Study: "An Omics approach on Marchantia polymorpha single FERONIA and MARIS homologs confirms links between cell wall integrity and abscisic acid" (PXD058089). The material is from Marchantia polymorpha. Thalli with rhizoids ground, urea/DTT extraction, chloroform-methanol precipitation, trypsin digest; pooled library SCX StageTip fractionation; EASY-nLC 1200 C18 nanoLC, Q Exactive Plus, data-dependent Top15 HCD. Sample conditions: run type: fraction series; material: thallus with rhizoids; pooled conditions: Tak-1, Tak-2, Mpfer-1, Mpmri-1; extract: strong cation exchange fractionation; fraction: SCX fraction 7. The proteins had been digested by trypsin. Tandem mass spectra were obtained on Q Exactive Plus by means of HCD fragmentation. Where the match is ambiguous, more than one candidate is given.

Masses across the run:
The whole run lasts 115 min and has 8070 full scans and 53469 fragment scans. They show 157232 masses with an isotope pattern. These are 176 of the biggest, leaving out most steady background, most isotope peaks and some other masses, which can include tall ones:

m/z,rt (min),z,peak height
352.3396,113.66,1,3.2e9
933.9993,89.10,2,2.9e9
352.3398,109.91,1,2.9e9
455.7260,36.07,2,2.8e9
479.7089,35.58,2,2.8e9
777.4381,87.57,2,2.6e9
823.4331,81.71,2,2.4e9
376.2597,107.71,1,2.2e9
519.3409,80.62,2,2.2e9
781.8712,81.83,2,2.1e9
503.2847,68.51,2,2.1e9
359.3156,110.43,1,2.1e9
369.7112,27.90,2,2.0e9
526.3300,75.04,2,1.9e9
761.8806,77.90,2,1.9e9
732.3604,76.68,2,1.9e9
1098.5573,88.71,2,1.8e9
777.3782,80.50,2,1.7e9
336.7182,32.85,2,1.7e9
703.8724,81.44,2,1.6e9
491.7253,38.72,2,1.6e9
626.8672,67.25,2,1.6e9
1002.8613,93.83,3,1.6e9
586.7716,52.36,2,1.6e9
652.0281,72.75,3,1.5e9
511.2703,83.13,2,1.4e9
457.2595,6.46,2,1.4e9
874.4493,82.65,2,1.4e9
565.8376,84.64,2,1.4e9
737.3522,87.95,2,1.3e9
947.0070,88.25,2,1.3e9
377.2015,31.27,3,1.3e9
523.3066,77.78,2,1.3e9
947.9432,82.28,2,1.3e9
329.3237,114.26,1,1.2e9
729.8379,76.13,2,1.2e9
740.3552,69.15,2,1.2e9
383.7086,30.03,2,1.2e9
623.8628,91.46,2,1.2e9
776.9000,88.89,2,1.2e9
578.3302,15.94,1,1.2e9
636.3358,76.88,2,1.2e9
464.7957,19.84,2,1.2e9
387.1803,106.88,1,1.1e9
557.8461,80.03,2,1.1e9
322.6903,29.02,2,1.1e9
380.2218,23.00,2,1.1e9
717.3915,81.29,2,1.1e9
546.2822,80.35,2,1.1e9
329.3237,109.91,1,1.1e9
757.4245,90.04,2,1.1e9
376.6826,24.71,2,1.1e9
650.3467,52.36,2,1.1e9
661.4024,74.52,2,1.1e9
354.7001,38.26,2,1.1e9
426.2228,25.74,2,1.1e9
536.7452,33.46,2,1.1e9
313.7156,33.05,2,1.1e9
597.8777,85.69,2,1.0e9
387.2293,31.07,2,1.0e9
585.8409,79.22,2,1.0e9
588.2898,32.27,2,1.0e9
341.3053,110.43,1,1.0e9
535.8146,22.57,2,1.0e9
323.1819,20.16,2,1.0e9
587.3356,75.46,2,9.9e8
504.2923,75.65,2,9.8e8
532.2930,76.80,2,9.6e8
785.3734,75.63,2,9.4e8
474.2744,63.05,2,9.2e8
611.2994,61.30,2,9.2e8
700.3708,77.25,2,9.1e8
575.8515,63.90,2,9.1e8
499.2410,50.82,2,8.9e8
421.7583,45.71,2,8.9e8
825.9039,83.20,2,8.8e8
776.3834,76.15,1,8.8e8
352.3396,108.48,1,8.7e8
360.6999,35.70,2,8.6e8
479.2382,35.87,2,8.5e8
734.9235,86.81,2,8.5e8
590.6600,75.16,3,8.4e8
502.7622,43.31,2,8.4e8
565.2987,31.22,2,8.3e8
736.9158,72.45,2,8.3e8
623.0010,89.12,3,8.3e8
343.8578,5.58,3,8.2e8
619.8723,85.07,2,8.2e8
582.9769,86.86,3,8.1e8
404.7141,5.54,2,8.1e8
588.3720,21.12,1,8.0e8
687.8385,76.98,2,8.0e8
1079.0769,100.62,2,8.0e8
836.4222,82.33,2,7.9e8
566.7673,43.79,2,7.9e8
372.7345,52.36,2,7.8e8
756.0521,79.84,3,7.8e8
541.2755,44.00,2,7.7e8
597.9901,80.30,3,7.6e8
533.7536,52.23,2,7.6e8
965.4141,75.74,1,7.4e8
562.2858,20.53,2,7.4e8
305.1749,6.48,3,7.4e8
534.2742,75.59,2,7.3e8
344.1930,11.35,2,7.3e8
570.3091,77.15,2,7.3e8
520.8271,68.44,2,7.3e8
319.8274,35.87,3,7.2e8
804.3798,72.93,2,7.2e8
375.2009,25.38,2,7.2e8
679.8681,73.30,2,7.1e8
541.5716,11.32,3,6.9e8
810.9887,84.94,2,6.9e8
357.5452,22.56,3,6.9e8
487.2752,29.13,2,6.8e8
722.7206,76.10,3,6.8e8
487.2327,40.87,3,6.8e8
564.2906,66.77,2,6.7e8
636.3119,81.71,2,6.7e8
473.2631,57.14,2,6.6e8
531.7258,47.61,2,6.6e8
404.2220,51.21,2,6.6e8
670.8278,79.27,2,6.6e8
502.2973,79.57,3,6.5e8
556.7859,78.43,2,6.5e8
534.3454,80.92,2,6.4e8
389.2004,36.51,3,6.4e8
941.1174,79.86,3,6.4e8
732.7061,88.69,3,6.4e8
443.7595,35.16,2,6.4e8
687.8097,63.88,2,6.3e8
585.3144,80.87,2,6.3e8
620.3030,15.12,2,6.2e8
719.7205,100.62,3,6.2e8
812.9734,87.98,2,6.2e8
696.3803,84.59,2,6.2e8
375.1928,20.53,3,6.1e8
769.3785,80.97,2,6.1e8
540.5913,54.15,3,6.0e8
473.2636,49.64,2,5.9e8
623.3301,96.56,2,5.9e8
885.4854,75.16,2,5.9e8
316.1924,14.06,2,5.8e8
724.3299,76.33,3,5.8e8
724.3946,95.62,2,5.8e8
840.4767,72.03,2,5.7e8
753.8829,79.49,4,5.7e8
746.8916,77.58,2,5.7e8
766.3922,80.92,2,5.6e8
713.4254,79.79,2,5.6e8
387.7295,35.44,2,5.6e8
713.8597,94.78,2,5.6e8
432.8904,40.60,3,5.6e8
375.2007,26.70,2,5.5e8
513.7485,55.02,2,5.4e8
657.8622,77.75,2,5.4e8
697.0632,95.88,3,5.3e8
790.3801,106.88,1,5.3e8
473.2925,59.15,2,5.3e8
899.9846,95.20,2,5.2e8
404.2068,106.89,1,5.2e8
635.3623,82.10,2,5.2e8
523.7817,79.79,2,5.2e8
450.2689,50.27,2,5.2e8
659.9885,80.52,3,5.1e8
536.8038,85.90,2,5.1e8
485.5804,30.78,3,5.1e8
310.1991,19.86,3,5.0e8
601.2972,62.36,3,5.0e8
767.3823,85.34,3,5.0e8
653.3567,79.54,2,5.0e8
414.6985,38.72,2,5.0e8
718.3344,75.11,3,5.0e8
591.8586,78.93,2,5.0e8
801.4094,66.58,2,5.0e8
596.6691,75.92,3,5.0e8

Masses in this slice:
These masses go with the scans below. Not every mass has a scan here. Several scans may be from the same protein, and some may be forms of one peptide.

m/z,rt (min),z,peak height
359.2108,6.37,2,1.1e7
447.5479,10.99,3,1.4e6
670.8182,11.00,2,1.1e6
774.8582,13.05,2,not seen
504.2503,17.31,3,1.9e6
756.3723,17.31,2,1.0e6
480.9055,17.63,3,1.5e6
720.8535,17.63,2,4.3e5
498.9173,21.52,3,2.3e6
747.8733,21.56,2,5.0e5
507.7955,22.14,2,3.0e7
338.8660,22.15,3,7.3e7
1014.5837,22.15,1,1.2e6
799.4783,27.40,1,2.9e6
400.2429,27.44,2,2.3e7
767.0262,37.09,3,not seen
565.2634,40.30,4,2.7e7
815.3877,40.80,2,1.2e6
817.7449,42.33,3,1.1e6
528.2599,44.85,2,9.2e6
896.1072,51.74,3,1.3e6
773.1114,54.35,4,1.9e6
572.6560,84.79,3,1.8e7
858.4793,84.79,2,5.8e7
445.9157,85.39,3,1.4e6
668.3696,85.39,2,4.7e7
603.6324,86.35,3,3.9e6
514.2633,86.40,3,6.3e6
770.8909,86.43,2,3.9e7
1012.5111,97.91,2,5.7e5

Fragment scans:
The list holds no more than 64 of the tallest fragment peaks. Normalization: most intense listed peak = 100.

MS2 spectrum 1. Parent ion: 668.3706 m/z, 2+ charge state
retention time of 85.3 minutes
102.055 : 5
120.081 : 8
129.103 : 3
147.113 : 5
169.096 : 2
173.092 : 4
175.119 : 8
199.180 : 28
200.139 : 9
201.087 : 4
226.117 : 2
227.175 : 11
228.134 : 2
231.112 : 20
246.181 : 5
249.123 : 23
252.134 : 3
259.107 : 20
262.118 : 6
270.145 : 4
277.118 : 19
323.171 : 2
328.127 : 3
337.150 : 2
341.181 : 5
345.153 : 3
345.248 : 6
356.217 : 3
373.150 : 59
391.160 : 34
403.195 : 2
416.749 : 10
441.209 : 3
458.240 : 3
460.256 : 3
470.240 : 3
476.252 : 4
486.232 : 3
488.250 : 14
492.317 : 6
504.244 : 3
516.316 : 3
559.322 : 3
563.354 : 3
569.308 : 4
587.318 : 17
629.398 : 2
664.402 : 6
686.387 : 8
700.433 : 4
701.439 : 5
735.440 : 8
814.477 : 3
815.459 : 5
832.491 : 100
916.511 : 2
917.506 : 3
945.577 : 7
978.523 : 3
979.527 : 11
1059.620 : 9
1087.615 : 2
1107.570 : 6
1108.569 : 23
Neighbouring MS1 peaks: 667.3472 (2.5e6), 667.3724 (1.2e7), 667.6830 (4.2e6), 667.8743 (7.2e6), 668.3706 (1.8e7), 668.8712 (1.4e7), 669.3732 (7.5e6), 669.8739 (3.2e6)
Matched peaks: 147.113 -> y1 +K, 246.181 -> y2 +V, 345.248 -> y3 +V, 492.317 -> y4 +F, 563.354 -> y5 +A, 664.402 -> y6 +T, 735.440 -> y7 +A, 832.491 -> y8 +P, 416.749 -> y8++, 945.577 -> y9 +L, 1059.620 -> y10 +N, 277.118 -> b2 +EF, 391.160 -> b3 +N, 504.244 -> b4 +L, 129.103 -> y1-H2O, 814.477 -> y8-H2O, 815.459 -> y8-NH3, 259.107 -> b2-H2O, 373.150 -> b3-H2O, 486.232 -> b4-H2O, 102.055 -> a1, 249.123 -> a2, 476.252 -> a4, 169.096 -> PA internal, 173.092 -> AT internal, 200.139 -> NL-CO internal, 228.134 -> NL internal, 252.134 -> PAT-H2O internal, 262.118 -> FN internal, 270.145 -> PAT internal, 341.181 -> PATA internal, 488.250 -> PATAF internal, 587.318 -> PATAFV internal, 120.081 -> immonium F
Best candidate: EFNLPATAFVVK - 99%
Protein: Uncharacterized protein (AXG93_1658s1030, A0A176WNS5)

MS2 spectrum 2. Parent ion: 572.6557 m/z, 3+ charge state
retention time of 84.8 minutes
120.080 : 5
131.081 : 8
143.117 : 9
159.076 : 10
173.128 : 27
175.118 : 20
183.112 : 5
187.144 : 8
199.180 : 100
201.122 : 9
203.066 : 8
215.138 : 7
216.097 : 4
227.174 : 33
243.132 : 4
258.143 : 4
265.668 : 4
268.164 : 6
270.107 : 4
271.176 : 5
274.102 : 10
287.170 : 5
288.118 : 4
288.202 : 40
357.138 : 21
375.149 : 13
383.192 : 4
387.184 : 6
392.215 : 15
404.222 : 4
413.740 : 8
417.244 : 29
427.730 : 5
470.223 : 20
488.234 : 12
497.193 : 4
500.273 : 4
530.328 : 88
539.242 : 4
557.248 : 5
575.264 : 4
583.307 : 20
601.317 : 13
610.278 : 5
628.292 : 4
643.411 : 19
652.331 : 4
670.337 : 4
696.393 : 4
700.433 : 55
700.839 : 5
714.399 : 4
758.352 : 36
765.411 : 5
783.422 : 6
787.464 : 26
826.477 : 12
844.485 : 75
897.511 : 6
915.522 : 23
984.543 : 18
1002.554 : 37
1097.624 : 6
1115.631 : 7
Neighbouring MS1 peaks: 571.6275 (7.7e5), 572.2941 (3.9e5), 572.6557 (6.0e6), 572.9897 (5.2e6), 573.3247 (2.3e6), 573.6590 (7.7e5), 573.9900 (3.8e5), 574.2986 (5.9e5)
Matched peaks: 175.118 -> y1 +R, 288.202 -> y2 +L, 417.244 -> y3 +E, 530.328 -> y4 +I, 265.668 -> y4++, 643.411 -> y5 +I, 700.433 -> y6 +G, 787.464 -> y7 +S, 844.485 -> y8 +G, 915.522 -> y9 +A, 1002.554 -> y10 +S, 1115.631 -> y11 +L, 227.174 -> b2 +LI, 500.273 -> b5 +SDA, 601.317 -> b6 +T, 714.399 -> b7 +L, 271.176 -> y2-NH3, 826.477 -> y8-H2O, 413.740 -> y8-H2O++, 897.511 -> y9-H2O, 984.543 -> y10-H2O, 1097.624 -> y11-H2O, 583.307 -> b6-H2O, 696.393 -> b7-H2O, 783.422 -> b8-H2O, 199.180 -> a2, 131.081 -> SA-CO internal, 159.076 -> SA internal, 173.128 -> IS-CO internal, 183.112 -> IS-H2O internal, 187.144 -> TL-CO internal, 201.122 -> IS internal, 203.066 -> SD internal, 215.138 -> TL internal, 216.097 -> SAG internal, 243.132 -> IE internal, 258.143 -> SGI internal, 270.107 -> DAT-H2O internal, 274.102 -> SDA internal, 288.118 -> DAT internal, 375.149 -> SDAT internal, 387.184 -> ISDA internal
Best candidate: LISDATLSAGSGIIELR - 99%
Protein: Prohibitin (MARPO_0040s0040, A0A2R6X2L7)

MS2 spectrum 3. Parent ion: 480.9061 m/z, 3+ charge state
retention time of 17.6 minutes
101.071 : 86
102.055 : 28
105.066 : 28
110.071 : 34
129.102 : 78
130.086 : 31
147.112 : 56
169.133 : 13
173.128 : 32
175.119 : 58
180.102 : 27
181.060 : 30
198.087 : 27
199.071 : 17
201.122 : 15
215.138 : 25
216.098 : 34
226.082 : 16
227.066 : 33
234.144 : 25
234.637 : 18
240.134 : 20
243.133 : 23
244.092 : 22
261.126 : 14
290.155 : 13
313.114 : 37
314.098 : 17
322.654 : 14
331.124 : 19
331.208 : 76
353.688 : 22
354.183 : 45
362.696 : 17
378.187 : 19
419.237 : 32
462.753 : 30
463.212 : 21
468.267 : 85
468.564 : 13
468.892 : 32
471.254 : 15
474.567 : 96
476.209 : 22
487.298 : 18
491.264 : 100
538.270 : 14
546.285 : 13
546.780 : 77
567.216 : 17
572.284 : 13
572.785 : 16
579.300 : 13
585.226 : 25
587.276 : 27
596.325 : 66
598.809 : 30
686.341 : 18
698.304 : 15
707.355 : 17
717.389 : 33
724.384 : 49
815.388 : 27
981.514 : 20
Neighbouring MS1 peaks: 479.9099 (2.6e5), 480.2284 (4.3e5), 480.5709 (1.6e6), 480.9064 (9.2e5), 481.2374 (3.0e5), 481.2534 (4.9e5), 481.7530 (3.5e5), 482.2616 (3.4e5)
Matched peaks: 175.119 -> y1 +R, 331.208 -> y3 +GV, 468.267 -> y4 +H, 234.637 -> y4++, 596.325 -> y5 +Q, 724.384 -> y6 +Q, 362.696 -> y6++, 419.237 -> y7++ +L, 462.753 -> y8++ +S, 981.514 -> y9 +G, 491.264 -> y9++, 598.809 -> y11++ +SQ, 244.092 -> b2 +QD, 331.124 -> b3 +S, 579.300 -> y5-NH3, 290.155 -> y5-NH3++, 707.355 -> y6-NH3, 354.183 -> y6-NH3++, 546.285 -> y10-H2O++, 546.780 -> y10-NH3++, 226.082 -> b2-H2O, 227.066 -> b2-NH3, 313.114 -> b3-H2O, 314.098 -> b3-NH3, 585.226 -> b6-H2O, 698.304 -> b7-H2O, 101.071 -> a1, 216.098 -> a2, 474.567 -> precursor-H2O+++, 173.128 -> SL-CO internal, 201.122 -> SL internal, 110.071 -> immonium H
Best candidate: QDSQGSLQQHGVR at M+1 - 99%
Protein: Uncharacterized protein (AXG93_2528s1720, A0A176WR87)

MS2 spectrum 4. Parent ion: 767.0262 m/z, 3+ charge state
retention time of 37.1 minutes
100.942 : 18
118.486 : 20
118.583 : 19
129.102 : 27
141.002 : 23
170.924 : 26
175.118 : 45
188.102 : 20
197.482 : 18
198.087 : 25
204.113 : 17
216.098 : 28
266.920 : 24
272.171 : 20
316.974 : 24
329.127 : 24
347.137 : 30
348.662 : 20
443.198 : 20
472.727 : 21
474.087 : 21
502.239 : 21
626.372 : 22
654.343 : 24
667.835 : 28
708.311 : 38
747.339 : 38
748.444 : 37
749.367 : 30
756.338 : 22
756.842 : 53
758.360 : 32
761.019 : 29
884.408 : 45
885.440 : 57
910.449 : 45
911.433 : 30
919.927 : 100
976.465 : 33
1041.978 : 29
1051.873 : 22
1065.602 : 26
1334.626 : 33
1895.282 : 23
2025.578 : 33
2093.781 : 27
Matched peaks: 175.118 -> y1 +R, 272.171 -> y2 +P, 885.440 -> y9, 1334.626 -> y13, 667.835 -> y13++, 884.408 -> y17++, 919.927 -> y18++ +A, 976.465 -> y19++ +I, 1041.978 -> y20++ +M, 216.098 -> b2 +QS, 347.137 -> b3 +M, 911.433 -> y18-NH3++, 198.087 -> b2-H2O, 329.127 -> b3-H2O, 443.198 -> b4-NH3, 188.102 -> a2, 761.019 -> precursor-NH3+++
Best candidate: QSMIATGM[Oxidation]QPSHQAASQAANPR at M+1 - 90%
Protein: Uncharacterized protein (AXG93_2528s1720, A0A176WR87)

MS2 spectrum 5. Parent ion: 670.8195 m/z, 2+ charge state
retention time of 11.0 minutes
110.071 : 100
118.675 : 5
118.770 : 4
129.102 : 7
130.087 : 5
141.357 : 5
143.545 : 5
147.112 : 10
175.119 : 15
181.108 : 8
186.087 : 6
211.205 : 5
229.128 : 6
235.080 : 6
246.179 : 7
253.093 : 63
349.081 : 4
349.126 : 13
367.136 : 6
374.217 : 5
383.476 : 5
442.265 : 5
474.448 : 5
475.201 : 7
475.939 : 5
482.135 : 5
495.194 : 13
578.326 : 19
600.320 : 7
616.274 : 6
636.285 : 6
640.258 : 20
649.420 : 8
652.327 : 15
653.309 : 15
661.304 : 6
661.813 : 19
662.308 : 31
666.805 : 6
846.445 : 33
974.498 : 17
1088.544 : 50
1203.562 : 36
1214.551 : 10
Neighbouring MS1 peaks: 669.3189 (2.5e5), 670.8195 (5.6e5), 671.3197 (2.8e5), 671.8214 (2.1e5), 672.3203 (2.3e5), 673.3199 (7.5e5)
Matched peaks: 175.119 -> y1 +R, 374.217 -> y4 +AGA, 846.445 -> y9, 974.498 -> y10 +Q, 1088.544 -> y11 +N, 1203.562 -> y12 +D, 253.093 -> b2 +HD, 367.136 -> b3 +N, 495.194 -> b4 +Q, 229.128 -> y2-NH3, 235.080 -> b2-H2O, 349.126 -> b3-H2O, 661.813 -> precursor-H2O++, 662.308 -> precursor-NH3++, 186.087 -> QG internal, 110.071 -> immonium H
Best candidate: HDNQGSSLQAGAR - 99%
Protein: Uncharacterized protein (AXG93_2528s1720, A0A176WR87)

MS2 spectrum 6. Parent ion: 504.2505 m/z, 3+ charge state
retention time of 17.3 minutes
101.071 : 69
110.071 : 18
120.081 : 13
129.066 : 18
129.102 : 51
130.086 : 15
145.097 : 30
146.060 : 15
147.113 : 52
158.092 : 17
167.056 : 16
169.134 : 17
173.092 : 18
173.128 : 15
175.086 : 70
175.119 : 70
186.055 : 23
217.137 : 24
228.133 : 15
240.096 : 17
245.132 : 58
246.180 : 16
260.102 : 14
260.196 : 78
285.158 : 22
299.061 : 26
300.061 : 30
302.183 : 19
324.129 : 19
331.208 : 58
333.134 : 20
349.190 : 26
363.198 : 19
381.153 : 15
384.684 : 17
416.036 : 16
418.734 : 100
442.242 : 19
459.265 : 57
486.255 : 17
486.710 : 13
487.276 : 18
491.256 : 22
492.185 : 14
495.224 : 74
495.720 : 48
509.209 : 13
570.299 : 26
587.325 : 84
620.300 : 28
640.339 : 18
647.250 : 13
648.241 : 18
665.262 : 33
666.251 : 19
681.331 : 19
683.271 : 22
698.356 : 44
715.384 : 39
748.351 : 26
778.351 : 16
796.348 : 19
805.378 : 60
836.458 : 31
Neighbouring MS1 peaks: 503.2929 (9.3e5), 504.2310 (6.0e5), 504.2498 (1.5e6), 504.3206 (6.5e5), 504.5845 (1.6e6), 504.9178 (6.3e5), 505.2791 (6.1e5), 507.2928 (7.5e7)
Matched peaks: 175.119 -> y1 +R, 331.208 -> y3 +GV, 459.265 -> y4 +Q, 587.325 -> y5 +Q, 715.384 -> y6 +Q, 381.153 -> b3 +QDH, 509.209 -> b4 +Q, 683.271 -> b6 +SS, 796.348 -> b7 +L, 158.092 -> y1-NH3, 442.242 -> y4-NH3, 570.299 -> y5-NH3, 698.356 -> y6-NH3, 492.185 -> b4-NH3, 665.262 -> b6-H2O, 666.251 -> b6-NH3, 333.134 -> b6-H2O++, 778.351 -> b7-H2O, 101.071 -> a1, 110.071 -> immonium H
Best candidate: QDHQSSLQQQGVR - 99%
Protein: Uncharacterized protein (AXG93_2528s1720, A0A176WR87)

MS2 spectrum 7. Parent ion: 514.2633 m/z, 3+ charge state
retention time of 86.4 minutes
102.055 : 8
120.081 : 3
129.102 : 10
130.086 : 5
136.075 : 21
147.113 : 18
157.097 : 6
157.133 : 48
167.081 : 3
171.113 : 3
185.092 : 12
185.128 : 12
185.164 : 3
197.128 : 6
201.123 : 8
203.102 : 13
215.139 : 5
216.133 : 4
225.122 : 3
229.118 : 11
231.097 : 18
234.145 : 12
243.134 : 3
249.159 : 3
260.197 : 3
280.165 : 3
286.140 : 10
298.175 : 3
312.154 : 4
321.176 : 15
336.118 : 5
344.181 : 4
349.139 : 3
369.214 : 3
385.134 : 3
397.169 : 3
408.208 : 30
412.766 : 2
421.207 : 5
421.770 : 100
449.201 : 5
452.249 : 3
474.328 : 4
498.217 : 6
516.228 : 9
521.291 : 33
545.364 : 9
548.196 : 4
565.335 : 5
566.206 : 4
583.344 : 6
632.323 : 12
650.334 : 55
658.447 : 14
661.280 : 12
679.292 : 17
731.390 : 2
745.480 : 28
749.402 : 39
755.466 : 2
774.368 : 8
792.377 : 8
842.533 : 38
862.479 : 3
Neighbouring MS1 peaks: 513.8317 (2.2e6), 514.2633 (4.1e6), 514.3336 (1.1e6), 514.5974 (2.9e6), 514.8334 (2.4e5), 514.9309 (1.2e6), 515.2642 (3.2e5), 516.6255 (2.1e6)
Matched peaks: 147.113 -> y1 +K, 234.145 -> y2 +S, 321.176 -> y3 +S, 408.208 -> y4 +S, 521.291 -> y5 +L, 650.334 -> y6 +E, 749.402 -> y7 +V, 862.479 -> y8 +L, 231.097 -> b2 +TE, 344.181 -> b3 +I, 516.228 -> b5 +GD, 679.292 -> b6 +Y, 792.377 -> b7 +L, 129.102 -> y1-H2O, 130.086 -> y1-NH3, 216.133 -> y2-H2O, 632.323 -> y6-H2O, 731.390 -> y7-H2O, 498.217 -> b5-H2O, 661.280 -> b6-H2O, 774.368 -> b7-H2O, 203.102 -> a2, 171.113 -> IG internal, 201.123 -> LS internal, 215.139 -> EI-CO internal, 225.122 -> EI-H2O internal, 229.118 -> VE internal, 243.134 -> EI internal, 286.140 -> IGD internal, 336.118 -> GDY internal, 449.201 -> IGDY internal, 102.055 -> immonium E, 136.075 -> immonium Y
Best candidate: TEIGDYLVELSSSK - 99%
Protein: Uncharacterized protein (AXG93_1658s1030, A0A176WNS5)
Probable second peptide in the scan: AIPSLATLLK, 2+, precursor 513.83. Ions: 185.128 -> b2, 260.197 -> y2, 369.214 -> b4, 474.328 -> y4, 545.364 -> y5, 658.447 -> y6, 745.480 -> y7, 842.533 -> y8

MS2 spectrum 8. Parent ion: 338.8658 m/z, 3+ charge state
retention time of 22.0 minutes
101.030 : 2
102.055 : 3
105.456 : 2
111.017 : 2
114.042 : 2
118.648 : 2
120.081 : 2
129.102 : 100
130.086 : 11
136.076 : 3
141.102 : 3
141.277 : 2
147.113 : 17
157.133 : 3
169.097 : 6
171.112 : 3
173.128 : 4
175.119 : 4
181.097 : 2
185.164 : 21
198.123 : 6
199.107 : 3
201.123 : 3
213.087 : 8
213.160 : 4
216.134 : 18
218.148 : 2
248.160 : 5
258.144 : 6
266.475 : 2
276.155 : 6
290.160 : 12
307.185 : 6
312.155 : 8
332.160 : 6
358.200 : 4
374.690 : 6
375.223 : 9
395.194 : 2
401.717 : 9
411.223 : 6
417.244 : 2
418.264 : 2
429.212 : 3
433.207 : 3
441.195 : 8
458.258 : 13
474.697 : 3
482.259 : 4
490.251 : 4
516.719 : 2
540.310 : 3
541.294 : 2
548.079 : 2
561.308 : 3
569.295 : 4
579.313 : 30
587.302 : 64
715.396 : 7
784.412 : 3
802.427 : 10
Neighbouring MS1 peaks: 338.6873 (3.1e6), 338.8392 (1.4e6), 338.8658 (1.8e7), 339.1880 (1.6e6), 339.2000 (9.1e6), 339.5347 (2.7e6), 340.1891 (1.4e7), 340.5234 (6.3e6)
Matched peaks: 147.113 -> y1 +K, 276.155 -> y2 +E, 375.223 -> y3 +V, 490.251 -> y4 +D, 587.302 -> y5 +P, 715.396 -> y6 +K, 358.200 -> y6++, 802.427 -> y7 +S, 401.717 -> y7++, 458.258 -> y8++ +L, 213.160 -> b2 +VL, 129.102 -> y1-H2O, 130.086 -> y1-NH3, 258.144 -> y2-H2O, 569.295 -> y5-H2O, 784.412 -> y7-H2O, 185.164 -> a2, 312.155 -> PDV internal, 441.195 -> PDVE internal, 102.055 -> immonium E
Best candidate: VLSKPDVEK - 99%
Protein: Prohibitin (MARPO_0040s0040, A0A2R6X2L7)

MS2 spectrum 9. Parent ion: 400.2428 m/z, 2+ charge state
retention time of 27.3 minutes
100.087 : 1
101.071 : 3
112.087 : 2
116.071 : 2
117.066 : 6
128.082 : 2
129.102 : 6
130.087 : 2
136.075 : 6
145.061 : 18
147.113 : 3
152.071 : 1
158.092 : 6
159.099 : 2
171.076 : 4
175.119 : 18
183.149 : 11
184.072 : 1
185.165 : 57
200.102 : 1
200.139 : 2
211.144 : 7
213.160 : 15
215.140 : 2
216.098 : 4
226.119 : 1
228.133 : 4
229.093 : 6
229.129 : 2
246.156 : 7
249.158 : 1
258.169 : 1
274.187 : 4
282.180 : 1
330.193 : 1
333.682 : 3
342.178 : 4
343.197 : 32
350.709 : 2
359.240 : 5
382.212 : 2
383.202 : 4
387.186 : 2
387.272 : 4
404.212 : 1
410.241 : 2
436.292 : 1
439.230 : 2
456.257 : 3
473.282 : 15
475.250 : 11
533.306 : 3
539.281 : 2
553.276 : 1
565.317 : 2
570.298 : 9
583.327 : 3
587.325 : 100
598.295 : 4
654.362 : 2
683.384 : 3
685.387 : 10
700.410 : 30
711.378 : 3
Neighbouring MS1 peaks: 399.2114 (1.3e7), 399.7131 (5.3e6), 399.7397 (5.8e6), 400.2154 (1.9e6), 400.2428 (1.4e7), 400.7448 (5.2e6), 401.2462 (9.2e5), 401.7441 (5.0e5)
Matched peaks: 175.119 -> y1 +R, 246.156 -> y2 +A, 359.240 -> y3 +I, 473.282 -> y4 +N, 587.325 -> y5 +N, 700.410 -> y6 +L, 350.709 -> y6++, 213.160 -> b2 +VL, 158.092 -> y1-NH3, 229.129 -> y2-NH3, 456.257 -> y4-NH3, 570.298 -> y5-NH3, 683.384 -> y6-NH3, 185.165 -> a2, 200.139 -> LN-CO internal, 228.133 -> LN internal, 229.093 -> NN internal, 342.178 -> LNN internal, 112.087 -> immonium R-NH3
Best candidate: VLNNIAR - 99%
Protein: Prohibitin (MARPO_0040s0040, A0A2R6X2L7)

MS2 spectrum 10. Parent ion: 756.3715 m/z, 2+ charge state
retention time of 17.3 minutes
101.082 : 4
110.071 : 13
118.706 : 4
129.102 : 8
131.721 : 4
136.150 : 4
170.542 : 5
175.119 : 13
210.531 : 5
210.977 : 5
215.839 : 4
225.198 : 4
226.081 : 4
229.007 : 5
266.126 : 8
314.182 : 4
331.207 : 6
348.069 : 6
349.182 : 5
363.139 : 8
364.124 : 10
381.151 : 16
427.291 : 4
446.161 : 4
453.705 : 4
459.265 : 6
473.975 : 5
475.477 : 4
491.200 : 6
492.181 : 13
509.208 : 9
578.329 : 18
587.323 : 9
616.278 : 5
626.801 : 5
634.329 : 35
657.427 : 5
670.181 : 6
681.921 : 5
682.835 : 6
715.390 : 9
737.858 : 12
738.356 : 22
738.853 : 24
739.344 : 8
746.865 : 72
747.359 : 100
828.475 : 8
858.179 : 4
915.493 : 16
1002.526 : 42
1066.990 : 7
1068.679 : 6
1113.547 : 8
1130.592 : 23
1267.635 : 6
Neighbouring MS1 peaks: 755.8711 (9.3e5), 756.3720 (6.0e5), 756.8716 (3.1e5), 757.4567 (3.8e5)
Matched peaks: 175.119 -> y1 +R, 331.207 -> y3 +GV, 459.265 -> y4 +Q, 587.323 -> y5 +Q, 715.390 -> y6 +Q, 828.475 -> y7 +L, 915.493 -> y8 +S, 1002.526 -> y9 +S, 1130.592 -> y10 +Q, 1267.635 -> y11 +H, 634.329 -> y11++, 381.151 -> b3 +QDH, 509.208 -> b4 +Q, 314.182 -> y3-NH3, 1113.547 -> y10-NH3, 682.835 -> y12-H2O++, 226.081 -> b2-H2O, 363.139 -> b3-H2O, 364.124 -> b3-NH3, 491.200 -> b4-H2O, 492.181 -> b4-NH3, 453.705 -> b8-H2O++, 746.865 -> precursor-H2O++, 747.359 -> precursor-NH3++, 266.126 -> HQ internal, 110.071 -> immonium H
Best candidate: QDHQSSLQQQGVR at M+1 - 99%
Protein: Uncharacterized protein (AXG93_2528s1720, A0A176WR87)

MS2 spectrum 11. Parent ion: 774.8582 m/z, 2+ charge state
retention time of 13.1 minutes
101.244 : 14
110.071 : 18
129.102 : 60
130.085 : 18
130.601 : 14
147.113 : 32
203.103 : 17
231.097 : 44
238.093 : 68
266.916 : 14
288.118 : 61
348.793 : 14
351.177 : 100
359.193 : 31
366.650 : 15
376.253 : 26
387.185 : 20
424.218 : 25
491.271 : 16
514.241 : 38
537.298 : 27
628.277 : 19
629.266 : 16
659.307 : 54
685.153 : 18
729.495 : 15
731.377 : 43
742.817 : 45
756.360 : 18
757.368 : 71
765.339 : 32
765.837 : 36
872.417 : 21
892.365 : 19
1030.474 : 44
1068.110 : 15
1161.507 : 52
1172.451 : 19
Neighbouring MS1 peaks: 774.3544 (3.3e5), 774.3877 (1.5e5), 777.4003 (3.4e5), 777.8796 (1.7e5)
Matched peaks: 147.113 -> y1 +K, 376.253 -> y3 +TK, 872.417 -> y7, 1030.474 -> y9 +GT, 1161.507 -> y10 +M, 659.307 -> y12++ +GV, 231.097 -> b2 +TE, 288.118 -> b3 +G, 387.185 -> b4 +V, 1172.451 -> b11, 129.102 -> y1-H2O, 130.085 -> y1-NH3, 203.103 -> a2, 359.193 -> a4, 765.339 -> precursor-H2O++, 765.837 -> precursor-NH3++, 110.071 -> immonium H
Best candidate: TEGVMGTHDEDTKK at M+1 - 99%
Protein: Phospholipase D (AXG93_492s1150, A0A176W3I9)

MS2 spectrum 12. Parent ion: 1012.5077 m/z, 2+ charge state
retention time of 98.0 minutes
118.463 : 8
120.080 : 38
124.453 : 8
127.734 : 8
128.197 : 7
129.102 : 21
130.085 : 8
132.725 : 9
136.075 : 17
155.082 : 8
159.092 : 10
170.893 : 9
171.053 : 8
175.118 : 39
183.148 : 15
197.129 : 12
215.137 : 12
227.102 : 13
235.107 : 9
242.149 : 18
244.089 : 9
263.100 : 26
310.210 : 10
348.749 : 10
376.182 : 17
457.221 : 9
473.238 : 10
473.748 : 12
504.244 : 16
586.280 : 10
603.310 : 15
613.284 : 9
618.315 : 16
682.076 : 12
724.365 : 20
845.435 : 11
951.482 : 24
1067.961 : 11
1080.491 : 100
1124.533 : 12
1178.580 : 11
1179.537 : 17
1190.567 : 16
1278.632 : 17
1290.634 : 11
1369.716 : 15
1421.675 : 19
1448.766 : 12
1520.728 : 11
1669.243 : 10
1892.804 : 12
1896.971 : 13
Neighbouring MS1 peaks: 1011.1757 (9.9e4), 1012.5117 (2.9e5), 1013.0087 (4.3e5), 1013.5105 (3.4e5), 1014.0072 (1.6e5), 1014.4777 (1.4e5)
Matched peaks: 724.365 -> y6, 1080.491 -> y10, 1179.537 -> y11 +V, 1421.675 -> y13 +LE, 1520.728 -> y14 +V, 263.100 -> b2 +DF, 376.182 -> b3 +L, 504.244 -> b4 +Q, 603.310 -> b5 +V, 845.435 -> b7 +LE, 129.102 -> y1-H2O, 130.085 -> y1-NH3, 586.280 -> b5-NH3, 235.107 -> a2, 120.080 -> immonium F
Best candidate: DFLQVLEVPSGDGPFEFK - 90%
Protein: Lariat debranching enzyme C-terminal domain-containing protein (AXG93_3426s1270, A0A176VC48)

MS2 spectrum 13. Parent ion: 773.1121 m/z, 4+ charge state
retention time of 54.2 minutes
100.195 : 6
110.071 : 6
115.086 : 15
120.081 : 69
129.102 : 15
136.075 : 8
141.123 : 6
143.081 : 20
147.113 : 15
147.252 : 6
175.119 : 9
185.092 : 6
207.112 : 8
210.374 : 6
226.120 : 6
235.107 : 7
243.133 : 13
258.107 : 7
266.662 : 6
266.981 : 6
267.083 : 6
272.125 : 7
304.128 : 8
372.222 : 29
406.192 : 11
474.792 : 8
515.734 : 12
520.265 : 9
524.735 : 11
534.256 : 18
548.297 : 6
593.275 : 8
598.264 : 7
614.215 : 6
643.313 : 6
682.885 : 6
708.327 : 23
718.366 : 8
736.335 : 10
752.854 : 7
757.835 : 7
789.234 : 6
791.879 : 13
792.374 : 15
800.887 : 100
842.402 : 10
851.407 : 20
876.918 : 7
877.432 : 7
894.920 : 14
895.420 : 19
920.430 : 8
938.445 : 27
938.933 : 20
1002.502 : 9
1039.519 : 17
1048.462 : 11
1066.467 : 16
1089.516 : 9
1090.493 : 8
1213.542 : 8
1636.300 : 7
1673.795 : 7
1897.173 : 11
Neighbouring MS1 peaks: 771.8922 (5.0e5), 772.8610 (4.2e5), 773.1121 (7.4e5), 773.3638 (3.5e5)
Matched peaks: 147.113 -> y1 +K, 372.222 -> y3 +PQ, 718.366 -> y7, 1002.502 -> y9 +HF, 1089.516 -> y10 +S, 800.887 -> y15++, 534.256 -> y15+++, 851.407 -> y16++ +T, 894.920 -> y17++ +S, 938.445 -> y18++ +S, 143.081 -> b2 +AA, 272.125 -> b3 +E, 708.327 -> b7, 1066.467 -> b11, 1213.542 -> b12 +F, 129.102 -> y1-H2O, 791.879 -> y15-H2O++, 792.374 -> y15-NH3++, 842.402 -> y16-H2O++, 1090.493 -> y21-NH3++, 1048.462 -> b11-H2O, 524.735 -> b11-H2O++, 598.264 -> b12-H2O++, 115.086 -> a2, 185.092 -> PS internal, 207.112 -> SF-CO internal, 226.120 -> PQ internal, 235.107 -> SF internal, 110.071 -> immonium H, 120.081 -> immonium F, 895.420 -> y17++ isotope
Best candidate: AAEEVHAPSSSFSSTPTNAQSHFTSGTPQK at M+1 - 90%
Protein: Uncharacterized protein (AXG93_2528s1720, A0A176WR87)

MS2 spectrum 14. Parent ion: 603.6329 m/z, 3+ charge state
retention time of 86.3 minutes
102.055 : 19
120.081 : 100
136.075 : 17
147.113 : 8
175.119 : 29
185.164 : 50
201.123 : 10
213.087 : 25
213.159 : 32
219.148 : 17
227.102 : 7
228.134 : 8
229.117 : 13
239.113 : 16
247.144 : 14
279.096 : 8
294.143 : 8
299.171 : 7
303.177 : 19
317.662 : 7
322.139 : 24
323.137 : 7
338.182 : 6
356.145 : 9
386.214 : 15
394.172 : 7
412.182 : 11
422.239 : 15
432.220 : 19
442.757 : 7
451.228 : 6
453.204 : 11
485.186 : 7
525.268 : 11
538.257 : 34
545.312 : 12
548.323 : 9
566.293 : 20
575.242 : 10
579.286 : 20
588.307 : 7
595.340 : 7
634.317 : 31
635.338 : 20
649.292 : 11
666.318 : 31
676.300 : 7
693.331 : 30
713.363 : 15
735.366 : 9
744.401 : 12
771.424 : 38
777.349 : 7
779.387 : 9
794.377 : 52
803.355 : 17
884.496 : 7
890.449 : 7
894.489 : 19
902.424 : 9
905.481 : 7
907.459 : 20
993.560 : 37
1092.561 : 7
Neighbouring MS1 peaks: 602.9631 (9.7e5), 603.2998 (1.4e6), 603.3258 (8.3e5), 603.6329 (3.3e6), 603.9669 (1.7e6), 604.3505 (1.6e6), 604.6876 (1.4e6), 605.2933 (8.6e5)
Matched peaks: 175.119 -> y1 +R, 303.177 -> y2 +Q, 432.220 -> y3 +E, 579.286 -> y4 +F, 693.331 -> y5 +N, 794.377 -> y6 +T, 907.459 -> y7 +L, 229.117 -> b2 +ID, 525.268 -> b6, 803.355 -> b8 +YD, 902.424 -> b9 +V, 676.300 -> y5-NH3, 777.349 -> y6-NH3, 201.123 -> a2, 102.055 -> immonium E, 120.081 -> immonium F, 136.075 -> immonium Y
Best candidate: IDGPAAYDVLTNFEQR - 99%
Protein: Phospholipase D (AXG93_492s1150, A0A176W3I9)

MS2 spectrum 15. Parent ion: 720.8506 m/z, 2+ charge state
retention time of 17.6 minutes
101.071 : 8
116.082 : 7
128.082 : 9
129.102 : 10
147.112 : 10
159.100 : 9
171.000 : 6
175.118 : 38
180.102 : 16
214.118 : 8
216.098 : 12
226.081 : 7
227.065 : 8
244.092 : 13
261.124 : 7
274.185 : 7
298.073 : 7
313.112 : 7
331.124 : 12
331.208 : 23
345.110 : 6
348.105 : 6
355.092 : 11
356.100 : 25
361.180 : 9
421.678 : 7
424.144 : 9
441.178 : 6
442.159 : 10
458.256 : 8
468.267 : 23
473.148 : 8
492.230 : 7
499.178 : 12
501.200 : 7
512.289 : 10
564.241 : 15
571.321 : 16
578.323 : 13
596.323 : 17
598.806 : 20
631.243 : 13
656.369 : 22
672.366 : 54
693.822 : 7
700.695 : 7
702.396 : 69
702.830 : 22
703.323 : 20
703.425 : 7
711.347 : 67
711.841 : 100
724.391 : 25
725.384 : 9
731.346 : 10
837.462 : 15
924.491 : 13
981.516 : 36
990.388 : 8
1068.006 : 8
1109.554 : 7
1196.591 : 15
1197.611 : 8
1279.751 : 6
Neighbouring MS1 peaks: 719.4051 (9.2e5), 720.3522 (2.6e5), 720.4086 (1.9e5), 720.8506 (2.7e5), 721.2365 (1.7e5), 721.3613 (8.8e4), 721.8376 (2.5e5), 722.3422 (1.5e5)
Matched peaks: 175.118 -> y1 +R, 274.185 -> y2 +V, 331.208 -> y3 +G, 468.267 -> y4 +H, 596.323 -> y5 +Q, 724.391 -> y6 +Q, 837.462 -> y7 +L, 924.491 -> y8 +S, 981.516 -> y9 +G, 1196.591 -> y11 +SQ, 598.806 -> y11++, 244.092 -> b2 +QD, 331.124 -> b3 +S, 226.081 -> b2-H2O, 227.065 -> b2-NH3, 313.112 -> b3-H2O, 441.178 -> b4-H2O, 442.159 -> b4-NH3, 499.178 -> b5-NH3, 101.071 -> a1, 216.098 -> a2, 711.347 -> precursor-H2O++, 711.841 -> precursor-NH3++
Best candidate: QDSQGSLQQHGVR at M+1 - 90%
Protein: Uncharacterized protein (AXG93_2528s1720, A0A176WR87)

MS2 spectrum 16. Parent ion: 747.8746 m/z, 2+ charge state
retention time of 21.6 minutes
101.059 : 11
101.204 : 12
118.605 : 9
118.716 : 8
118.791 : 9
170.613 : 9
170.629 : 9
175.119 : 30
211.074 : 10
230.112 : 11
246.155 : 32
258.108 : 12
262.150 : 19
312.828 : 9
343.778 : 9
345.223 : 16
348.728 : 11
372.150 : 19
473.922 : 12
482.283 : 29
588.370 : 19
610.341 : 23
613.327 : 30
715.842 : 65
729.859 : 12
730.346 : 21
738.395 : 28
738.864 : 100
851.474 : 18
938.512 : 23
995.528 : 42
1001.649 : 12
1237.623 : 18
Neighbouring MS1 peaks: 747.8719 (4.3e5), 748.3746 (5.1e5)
Matched peaks: 175.119 -> y1 +R, 246.155 -> y2 +A, 345.223 -> y3 +V, 482.283 -> y4 +H, 610.341 -> y5 +Q, 738.395 -> y6 +Q, 851.474 -> y7 +I, 938.512 -> y8 +S, 995.528 -> y9 +G, 1237.623 -> y11 +NQ, 258.108 -> b2 +QE, 372.150 -> b3 +N, 230.112 -> a2, 738.864 -> precursor-H2O++
Best candidate: QENQGSIQQHVAR - 99%
Protein: Uncharacterized protein (AXG93_2528s1720, A0A176WR87)

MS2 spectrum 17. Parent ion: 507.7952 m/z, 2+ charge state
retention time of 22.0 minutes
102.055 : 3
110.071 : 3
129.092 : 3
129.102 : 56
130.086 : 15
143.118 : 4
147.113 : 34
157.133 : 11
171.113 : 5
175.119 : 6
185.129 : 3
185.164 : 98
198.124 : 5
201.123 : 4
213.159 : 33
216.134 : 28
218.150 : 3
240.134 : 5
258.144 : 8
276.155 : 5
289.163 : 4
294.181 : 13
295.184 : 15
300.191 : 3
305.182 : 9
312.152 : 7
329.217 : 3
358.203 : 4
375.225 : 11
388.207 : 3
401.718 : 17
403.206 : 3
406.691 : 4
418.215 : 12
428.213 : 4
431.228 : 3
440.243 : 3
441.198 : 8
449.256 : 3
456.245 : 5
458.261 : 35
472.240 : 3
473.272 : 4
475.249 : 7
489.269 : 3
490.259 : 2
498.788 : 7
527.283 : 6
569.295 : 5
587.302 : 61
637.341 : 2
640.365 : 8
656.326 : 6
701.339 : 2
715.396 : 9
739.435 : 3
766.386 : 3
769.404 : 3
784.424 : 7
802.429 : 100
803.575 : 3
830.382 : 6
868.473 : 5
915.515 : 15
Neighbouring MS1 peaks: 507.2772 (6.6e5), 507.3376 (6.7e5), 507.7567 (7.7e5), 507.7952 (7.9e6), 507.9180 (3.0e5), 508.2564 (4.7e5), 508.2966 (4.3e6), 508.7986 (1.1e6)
Same neutral mass as scan 8, at another charge and at about the same time. Recurring here: that scan's y2, y3, y5, y6, y6++, y7, y7++ and y8++.
Matched peaks: 147.113 -> y1 +K, 276.155 -> y2 +E, 375.225 -> y3 +V, 587.302 -> y5 +PD, 715.396 -> y6 +K, 358.203 -> y6++, 802.429 -> y7 +S, 401.718 -> y7++, 915.515 -> y8 +L, 458.261 -> y8++, 213.159 -> b2 +VL, 300.191 -> b3 +S, 640.365 -> b6 +KPD, 739.435 -> b7 +V, 868.473 -> b8 +E, 129.102 -> y1-H2O, 130.086 -> y1-NH3, 258.144 -> y2-H2O, 472.240 -> y4-H2O, 569.295 -> y5-H2O, 784.424 -> y7-H2O, 449.256 -> y8-H2O++, 185.164 -> a2, 498.788 -> precursor-H2O++, 198.124 -> SK-H2O internal, 201.123 -> LS internal, 216.134 -> SK internal, 312.152 -> PDV internal, 329.217 -> LSK internal, 428.213 -> SKPD internal, 441.198 -> PDVE internal, 102.055 -> immonium E
Best candidate: VLSKPDVEK - 99%
Protein: Prohibitin (MARPO_0040s0040, A0A2R6X2L7)

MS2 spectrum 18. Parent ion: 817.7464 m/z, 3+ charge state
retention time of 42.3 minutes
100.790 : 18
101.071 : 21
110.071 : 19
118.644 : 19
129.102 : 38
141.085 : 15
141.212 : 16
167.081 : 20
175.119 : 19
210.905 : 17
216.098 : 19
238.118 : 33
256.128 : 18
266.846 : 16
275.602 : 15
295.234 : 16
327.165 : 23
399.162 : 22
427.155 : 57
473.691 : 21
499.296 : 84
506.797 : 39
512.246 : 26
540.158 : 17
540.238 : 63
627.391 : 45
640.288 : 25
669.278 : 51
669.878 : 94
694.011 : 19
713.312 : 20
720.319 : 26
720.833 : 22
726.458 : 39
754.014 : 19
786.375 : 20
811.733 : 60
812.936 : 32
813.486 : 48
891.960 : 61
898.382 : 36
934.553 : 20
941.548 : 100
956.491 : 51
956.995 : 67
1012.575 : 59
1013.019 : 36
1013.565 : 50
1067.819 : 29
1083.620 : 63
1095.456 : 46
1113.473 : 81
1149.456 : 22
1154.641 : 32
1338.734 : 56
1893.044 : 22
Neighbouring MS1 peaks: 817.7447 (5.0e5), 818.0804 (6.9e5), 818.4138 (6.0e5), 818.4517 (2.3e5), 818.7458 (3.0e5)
Matched peaks: 175.119 -> y1 +R, 499.296 -> y5, 627.391 -> y6 +K, 726.458 -> y7 +V, 813.486 -> y8 +S, 941.548 -> y10 +GA, 1012.575 -> y11 +A, 506.797 -> y11++, 1083.620 -> y12 +A, 1338.734 -> y15 +PSA, 669.878 -> y15++, 812.936 -> y18++ +ASQ, 891.960 -> y20++ +GT, 956.491 -> y21++ +E, 427.155 -> b4, 540.238 -> b5 +L, 669.278 -> b6 +E, 898.382 -> b9 +GTA, 1113.473 -> b11 +SQ, 720.319 -> b15++, 1095.456 -> b11-H2O, 399.162 -> a4, 512.246 -> a5, 811.733 -> precursor-H2O+++, 216.098 -> SQ internal, 238.118 -> PSA-H2O internal, 256.128 -> PSA internal, 327.165 -> PSAA internal, 101.071 -> immonium Q, 110.071 -> immonium H, 956.995 -> y21++ isotope
Best candidate: SSDHLEGTASQPSAAAGASVKPVAGR - 99%
Protein: Uncharacterized protein (AXG93_2528s1720, A0A176WR87)

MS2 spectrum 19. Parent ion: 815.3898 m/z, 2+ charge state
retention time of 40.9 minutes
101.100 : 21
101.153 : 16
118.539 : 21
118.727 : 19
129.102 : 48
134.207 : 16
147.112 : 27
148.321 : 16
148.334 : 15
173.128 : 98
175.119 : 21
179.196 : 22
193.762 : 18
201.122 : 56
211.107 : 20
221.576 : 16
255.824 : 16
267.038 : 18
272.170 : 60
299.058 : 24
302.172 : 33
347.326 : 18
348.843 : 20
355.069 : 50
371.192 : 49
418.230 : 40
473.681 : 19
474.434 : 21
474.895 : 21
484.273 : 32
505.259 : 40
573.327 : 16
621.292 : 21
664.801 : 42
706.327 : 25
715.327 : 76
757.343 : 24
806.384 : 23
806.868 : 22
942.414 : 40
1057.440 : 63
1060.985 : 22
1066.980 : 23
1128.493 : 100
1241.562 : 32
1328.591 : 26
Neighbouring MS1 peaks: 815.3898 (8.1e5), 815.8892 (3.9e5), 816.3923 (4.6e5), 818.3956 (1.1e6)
Matched peaks: 147.112 -> y1 +K, 418.230 -> y4 +PSS, 505.259 -> y5 +S, 757.343 -> y7 +HD, 942.414 -> y9 +NA, 1057.440 -> y10 +D, 1128.493 -> y11 +A, 1241.562 -> y12 +L, 621.292 -> y12++, 1328.591 -> y13 +S, 664.801 -> y13++, 715.327 -> y14++ +T, 201.122 -> b2 +SL, 302.172 -> b3 +T, 573.327 -> b6 +SLA, 129.102 -> y1-H2O, 706.327 -> y14-H2O++, 371.192 -> b4-H2O, 484.273 -> b5-H2O, 173.128 -> a2, 806.384 -> precursor-H2O++, 806.868 -> precursor-NH3++
Best candidate: SLTSLADNAHDSPSSK - 99%
Protein: PPPDE domain-containing protein (AXG93_4485s1220, A0A176WI12)

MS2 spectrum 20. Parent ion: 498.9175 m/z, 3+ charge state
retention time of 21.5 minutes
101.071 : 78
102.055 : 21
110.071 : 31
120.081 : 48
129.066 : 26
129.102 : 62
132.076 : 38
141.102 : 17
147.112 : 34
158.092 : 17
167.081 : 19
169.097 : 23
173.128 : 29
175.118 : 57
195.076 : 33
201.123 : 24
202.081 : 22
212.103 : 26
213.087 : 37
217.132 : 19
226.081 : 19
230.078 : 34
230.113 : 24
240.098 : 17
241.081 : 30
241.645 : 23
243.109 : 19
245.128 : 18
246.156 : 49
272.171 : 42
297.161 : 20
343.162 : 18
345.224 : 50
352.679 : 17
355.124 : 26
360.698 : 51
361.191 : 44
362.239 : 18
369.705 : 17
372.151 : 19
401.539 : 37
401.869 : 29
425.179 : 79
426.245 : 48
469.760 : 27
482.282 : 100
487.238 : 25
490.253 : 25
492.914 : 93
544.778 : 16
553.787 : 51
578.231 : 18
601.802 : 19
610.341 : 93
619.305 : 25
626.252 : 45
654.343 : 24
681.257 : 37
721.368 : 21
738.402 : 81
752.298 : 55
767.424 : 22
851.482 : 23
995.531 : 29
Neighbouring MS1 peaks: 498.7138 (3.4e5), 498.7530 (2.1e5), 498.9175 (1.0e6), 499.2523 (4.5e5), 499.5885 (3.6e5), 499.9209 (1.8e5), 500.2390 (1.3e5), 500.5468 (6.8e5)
Same neutral mass as scan 16, at another charge and at about the same time. Recurring here: scan 16's y1, y2, y3, y4, y5, y6, y7 and y9.
Matched peaks: 175.118 -> y1 +R, 246.156 -> y2 +A, 345.224 -> y3 +V, 482.282 -> y4 +H, 241.645 -> y4++, 610.341 -> y5 +Q, 738.402 -> y6 +Q, 369.705 -> y6++, 851.482 -> y7 +I, 426.245 -> y7++, 469.760 -> y8++ +S, 995.531 -> y9 +G, 372.151 -> b3 +QEN, 158.092 -> y1-NH3, 297.161 -> y5-NH3++, 721.368 -> y6-NH3, 361.191 -> y6-NH3++, 553.787 -> y10-NH3++, 240.098 -> b2-H2O, 241.081 -> b2-NH3, 355.124 -> b3-NH3, 626.252 -> b6-H2O, 101.071 -> a1, 230.113 -> a2, 492.914 -> precursor-H2O+++, 173.128 -> SI-CO internal, 201.123 -> SI internal, 243.109 -> NQ internal, 102.055 -> immonium E, 110.071 -> immonium H
Best candidate: QENQGSIQQHVAR - 99%
Protein: Uncharacterized protein (AXG93_2528s1720, A0A176WR87)

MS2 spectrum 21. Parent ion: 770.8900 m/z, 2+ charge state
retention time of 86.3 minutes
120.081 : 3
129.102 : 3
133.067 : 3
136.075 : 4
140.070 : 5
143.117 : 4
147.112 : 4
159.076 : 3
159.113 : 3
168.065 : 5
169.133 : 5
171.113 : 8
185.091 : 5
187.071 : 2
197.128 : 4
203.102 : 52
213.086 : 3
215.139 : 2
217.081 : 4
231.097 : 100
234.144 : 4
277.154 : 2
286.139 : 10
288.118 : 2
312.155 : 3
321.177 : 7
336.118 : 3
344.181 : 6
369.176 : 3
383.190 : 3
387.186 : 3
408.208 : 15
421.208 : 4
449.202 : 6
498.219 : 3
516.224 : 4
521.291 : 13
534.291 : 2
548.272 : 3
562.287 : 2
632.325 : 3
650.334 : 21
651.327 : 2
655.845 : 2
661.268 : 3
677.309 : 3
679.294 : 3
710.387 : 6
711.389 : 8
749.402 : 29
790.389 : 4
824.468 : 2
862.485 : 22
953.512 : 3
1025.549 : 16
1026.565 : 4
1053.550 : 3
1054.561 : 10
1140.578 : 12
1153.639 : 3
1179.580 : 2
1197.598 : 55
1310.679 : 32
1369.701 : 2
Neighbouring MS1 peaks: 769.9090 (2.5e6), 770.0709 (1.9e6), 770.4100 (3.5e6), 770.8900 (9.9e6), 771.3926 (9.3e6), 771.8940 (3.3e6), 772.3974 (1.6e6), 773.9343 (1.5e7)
Same neutral mass as scan 7, at another charge and at about the same time. Shared peaks include that scan's y1, y2, y3, y4, y5, y6, y7 and y8.
Matched peaks: 147.112 -> y1 +K, 234.144 -> y2 +S, 321.177 -> y3 +S, 408.208 -> y4 +S, 521.291 -> y5 +L, 650.334 -> y6 +E, 749.402 -> y7 +V, 862.485 -> y8 +L, 1025.549 -> y9 +Y, 1140.578 -> y10 +D, 1197.598 -> y11 +G, 1310.679 -> y12 +I, 655.845 -> y12++, 231.097 -> b2 +TE, 344.181 -> b3 +I, 516.224 -> b5 +GD, 679.294 -> b6 +Y, 129.102 -> y1-H2O, 632.325 -> y6-H2O, 1179.580 -> y11-H2O, 213.086 -> b2-H2O, 383.190 -> b4-H2O, 498.219 -> b5-H2O, 203.102 -> a2, 143.117 -> IG-CO internal, 171.113 -> IG internal, 277.154 -> YL internal, 286.139 -> IGD internal, 336.118 -> GDY internal, 449.202 -> IGDY internal, 136.075 -> immonium Y
Best candidate: TEIGDYLVELSSSK - 99%
Protein: Uncharacterized protein (AXG93_1658s1030, A0A176WNS5)

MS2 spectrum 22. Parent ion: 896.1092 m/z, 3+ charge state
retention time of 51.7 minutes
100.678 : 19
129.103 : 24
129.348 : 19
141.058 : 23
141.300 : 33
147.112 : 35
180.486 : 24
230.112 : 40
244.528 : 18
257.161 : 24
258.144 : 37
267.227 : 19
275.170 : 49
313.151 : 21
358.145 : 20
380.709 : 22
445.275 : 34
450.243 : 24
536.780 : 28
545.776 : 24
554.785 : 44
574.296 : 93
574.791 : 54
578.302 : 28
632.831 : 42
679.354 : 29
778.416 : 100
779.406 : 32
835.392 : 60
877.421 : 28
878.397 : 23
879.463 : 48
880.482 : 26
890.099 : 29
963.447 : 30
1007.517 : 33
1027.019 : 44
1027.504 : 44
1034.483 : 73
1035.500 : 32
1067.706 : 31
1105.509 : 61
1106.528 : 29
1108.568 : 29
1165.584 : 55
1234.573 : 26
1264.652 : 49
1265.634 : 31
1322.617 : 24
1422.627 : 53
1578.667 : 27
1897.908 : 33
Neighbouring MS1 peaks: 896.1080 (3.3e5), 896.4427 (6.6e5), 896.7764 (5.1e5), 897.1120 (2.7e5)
Matched peaks: 147.112 -> y1 +K, 275.170 -> y2 +Q, 445.275 -> y4 +GI, 835.392 -> y7 +NM[Oxidation]E, 963.447 -> y8 +Q, 1034.483 -> y9 +A, 1105.509 -> y10 +A, 1234.573 -> y11 +E, 1422.627 -> y13 +ST, 450.243 -> b4, 578.302 -> b5 +Q, 679.354 -> b6 +T, 778.416 -> b7 +V, 879.463 -> b8 +T, 1007.517 -> b9 +Q, 1108.568 -> b10 +T, 554.785 -> b10++, 1165.584 -> b11 +G, 1264.652 -> b12 +V, 632.831 -> b12++, 129.103 -> y1-H2O, 257.161 -> y2-H2O, 258.144 -> y2-NH3, 380.709 -> b7-H2O++, 545.776 -> b10-H2O++, 574.296 -> b11-H2O++, 574.791 -> b11-NH3++, 890.099 -> precursor-H2O+++, 230.112 -> QT internal
Best candidate: HALQQTVTQTGVSTEAAQNM[Oxidation]EGIQK - 99%
Protein: Uncharacterized protein (AXG93_2528s1720, A0A176WR87)

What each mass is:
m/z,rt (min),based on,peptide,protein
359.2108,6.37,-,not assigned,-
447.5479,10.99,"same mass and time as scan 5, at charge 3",HDNQGSSLQAGAR,Uncharacterized protein (A0A176WR87)
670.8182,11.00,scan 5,HDNQGSSLQAGAR,Uncharacterized protein (A0A176WR87)
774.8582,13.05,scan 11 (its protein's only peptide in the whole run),TEGVMGTHDEDTKK at M+1,Phospholipase D (A0A176W3I9) (rests on one peptide)
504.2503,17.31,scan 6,QDHQSSLQQQGVR,Uncharacterized protein (A0A176WR87)
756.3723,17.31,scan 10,QDHQSSLQQQGVR at M+1,Uncharacterized protein (A0A176WR87)
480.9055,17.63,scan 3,QDSQGSLQQHGVR at M+1,Uncharacterized protein (A0A176WR87)
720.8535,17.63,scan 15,QDSQGSLQQHGVR at M+1,Uncharacterized protein (A0A176WR87)
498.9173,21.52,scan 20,QENQGSIQQHVAR,Uncharacterized protein (A0A176WR87)
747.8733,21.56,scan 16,QENQGSIQQHVAR,Uncharacterized protein (A0A176WR87)
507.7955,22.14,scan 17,VLSKPDVEK,Prohibitin (A0A2R6X2L7)
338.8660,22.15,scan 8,VLSKPDVEK,Prohibitin (A0A2R6X2L7)
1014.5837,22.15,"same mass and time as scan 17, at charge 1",VLSKPDVEK,Prohibitin (A0A2R6X2L7)
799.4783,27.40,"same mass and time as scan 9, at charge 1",VLNNIAR,Prohibitin (A0A2R6X2L7)
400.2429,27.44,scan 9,VLNNIAR,Prohibitin (A0A2R6X2L7)
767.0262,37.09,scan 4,QSMIATGM[Oxidation]QPSHQAASQAANPR at M+1,Uncharacterized protein (A0A176WR87)
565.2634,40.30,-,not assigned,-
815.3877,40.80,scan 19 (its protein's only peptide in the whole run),SLTSLADNAHDSPSSK,PPPDE domain-containing protein (A0A176WI12) (rests on one peptide)
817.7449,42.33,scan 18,SSDHLEGTASQPSAAAGASVKPVAGR,Uncharacterized protein (A0A176WR87)
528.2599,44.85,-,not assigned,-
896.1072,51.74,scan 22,HALQQTVTQTGVSTEAAQNM[Oxidation]EGIQK,Uncharacterized protein (A0A176WR87)
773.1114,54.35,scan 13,AAEEVHAPSSSFSSTPTNAQSHFTSGTPQK at M+1,Uncharacterized protein (A0A176WR87)
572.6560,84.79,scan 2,LISDATLSAGSGIIELR,Prohibitin (A0A2R6X2L7)
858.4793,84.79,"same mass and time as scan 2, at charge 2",LISDATLSAGSGIIELR,Prohibitin (A0A2R6X2L7)
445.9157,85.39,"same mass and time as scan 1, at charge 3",EFNLPATAFVVK,Uncharacterized protein (A0A176WNS5)
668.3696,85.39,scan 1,EFNLPATAFVVK,Uncharacterized protein (A0A176WNS5)
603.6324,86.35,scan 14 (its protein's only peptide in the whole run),IDGPAAYDVLTNFEQR,Phospholipase D (A0A176W3I9) (rests on one peptide)
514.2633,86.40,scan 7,TEIGDYLVELSSSK,Uncharacterized protein (A0A176WNS5)
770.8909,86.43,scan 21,TEIGDYLVELSSSK,Uncharacterized protein (A0A176WNS5)
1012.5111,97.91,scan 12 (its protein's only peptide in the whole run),DFLQVLEVPSGDGPFEFK,Lariat debranching enzyme C-terminal domain-containing protein (A0A176VC48) (rests on one peptide)

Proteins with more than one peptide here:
- Scans 1, 7 and 21: 2 peptides of Uncharacterized protein (AXG93_1658s1030, A0A176WNS5). These scans cover residues 192-203 and 363-376 of its 490 residues.
- Scans 2, 8, 9 and 17: 3 peptides of Prohibitin (MARPO_0040s0040, A0A2R6X2L7). These scans cover residues 6-12, 95-103 and 224-240 of its 279 residues.
- Scans 3, 4, 5, 6, 10, 13, 15, 16, 18, 20 and 22: 8 peptides of Uncharacterized protein (AXG93_2528s1720, A0A176WR87). These scans cover residues 706-727, 769-793, 1952-1977, 2010-2039, 2480-2492, 2532-2557 and 2610-2622 of its 3195 residues.
- Scans 11 and 14: 2 peptides of Phospholipase D (AXG93_492s1150, A0A176W3I9). These scans cover residues 366-379 and 489-504 of its 895 residues.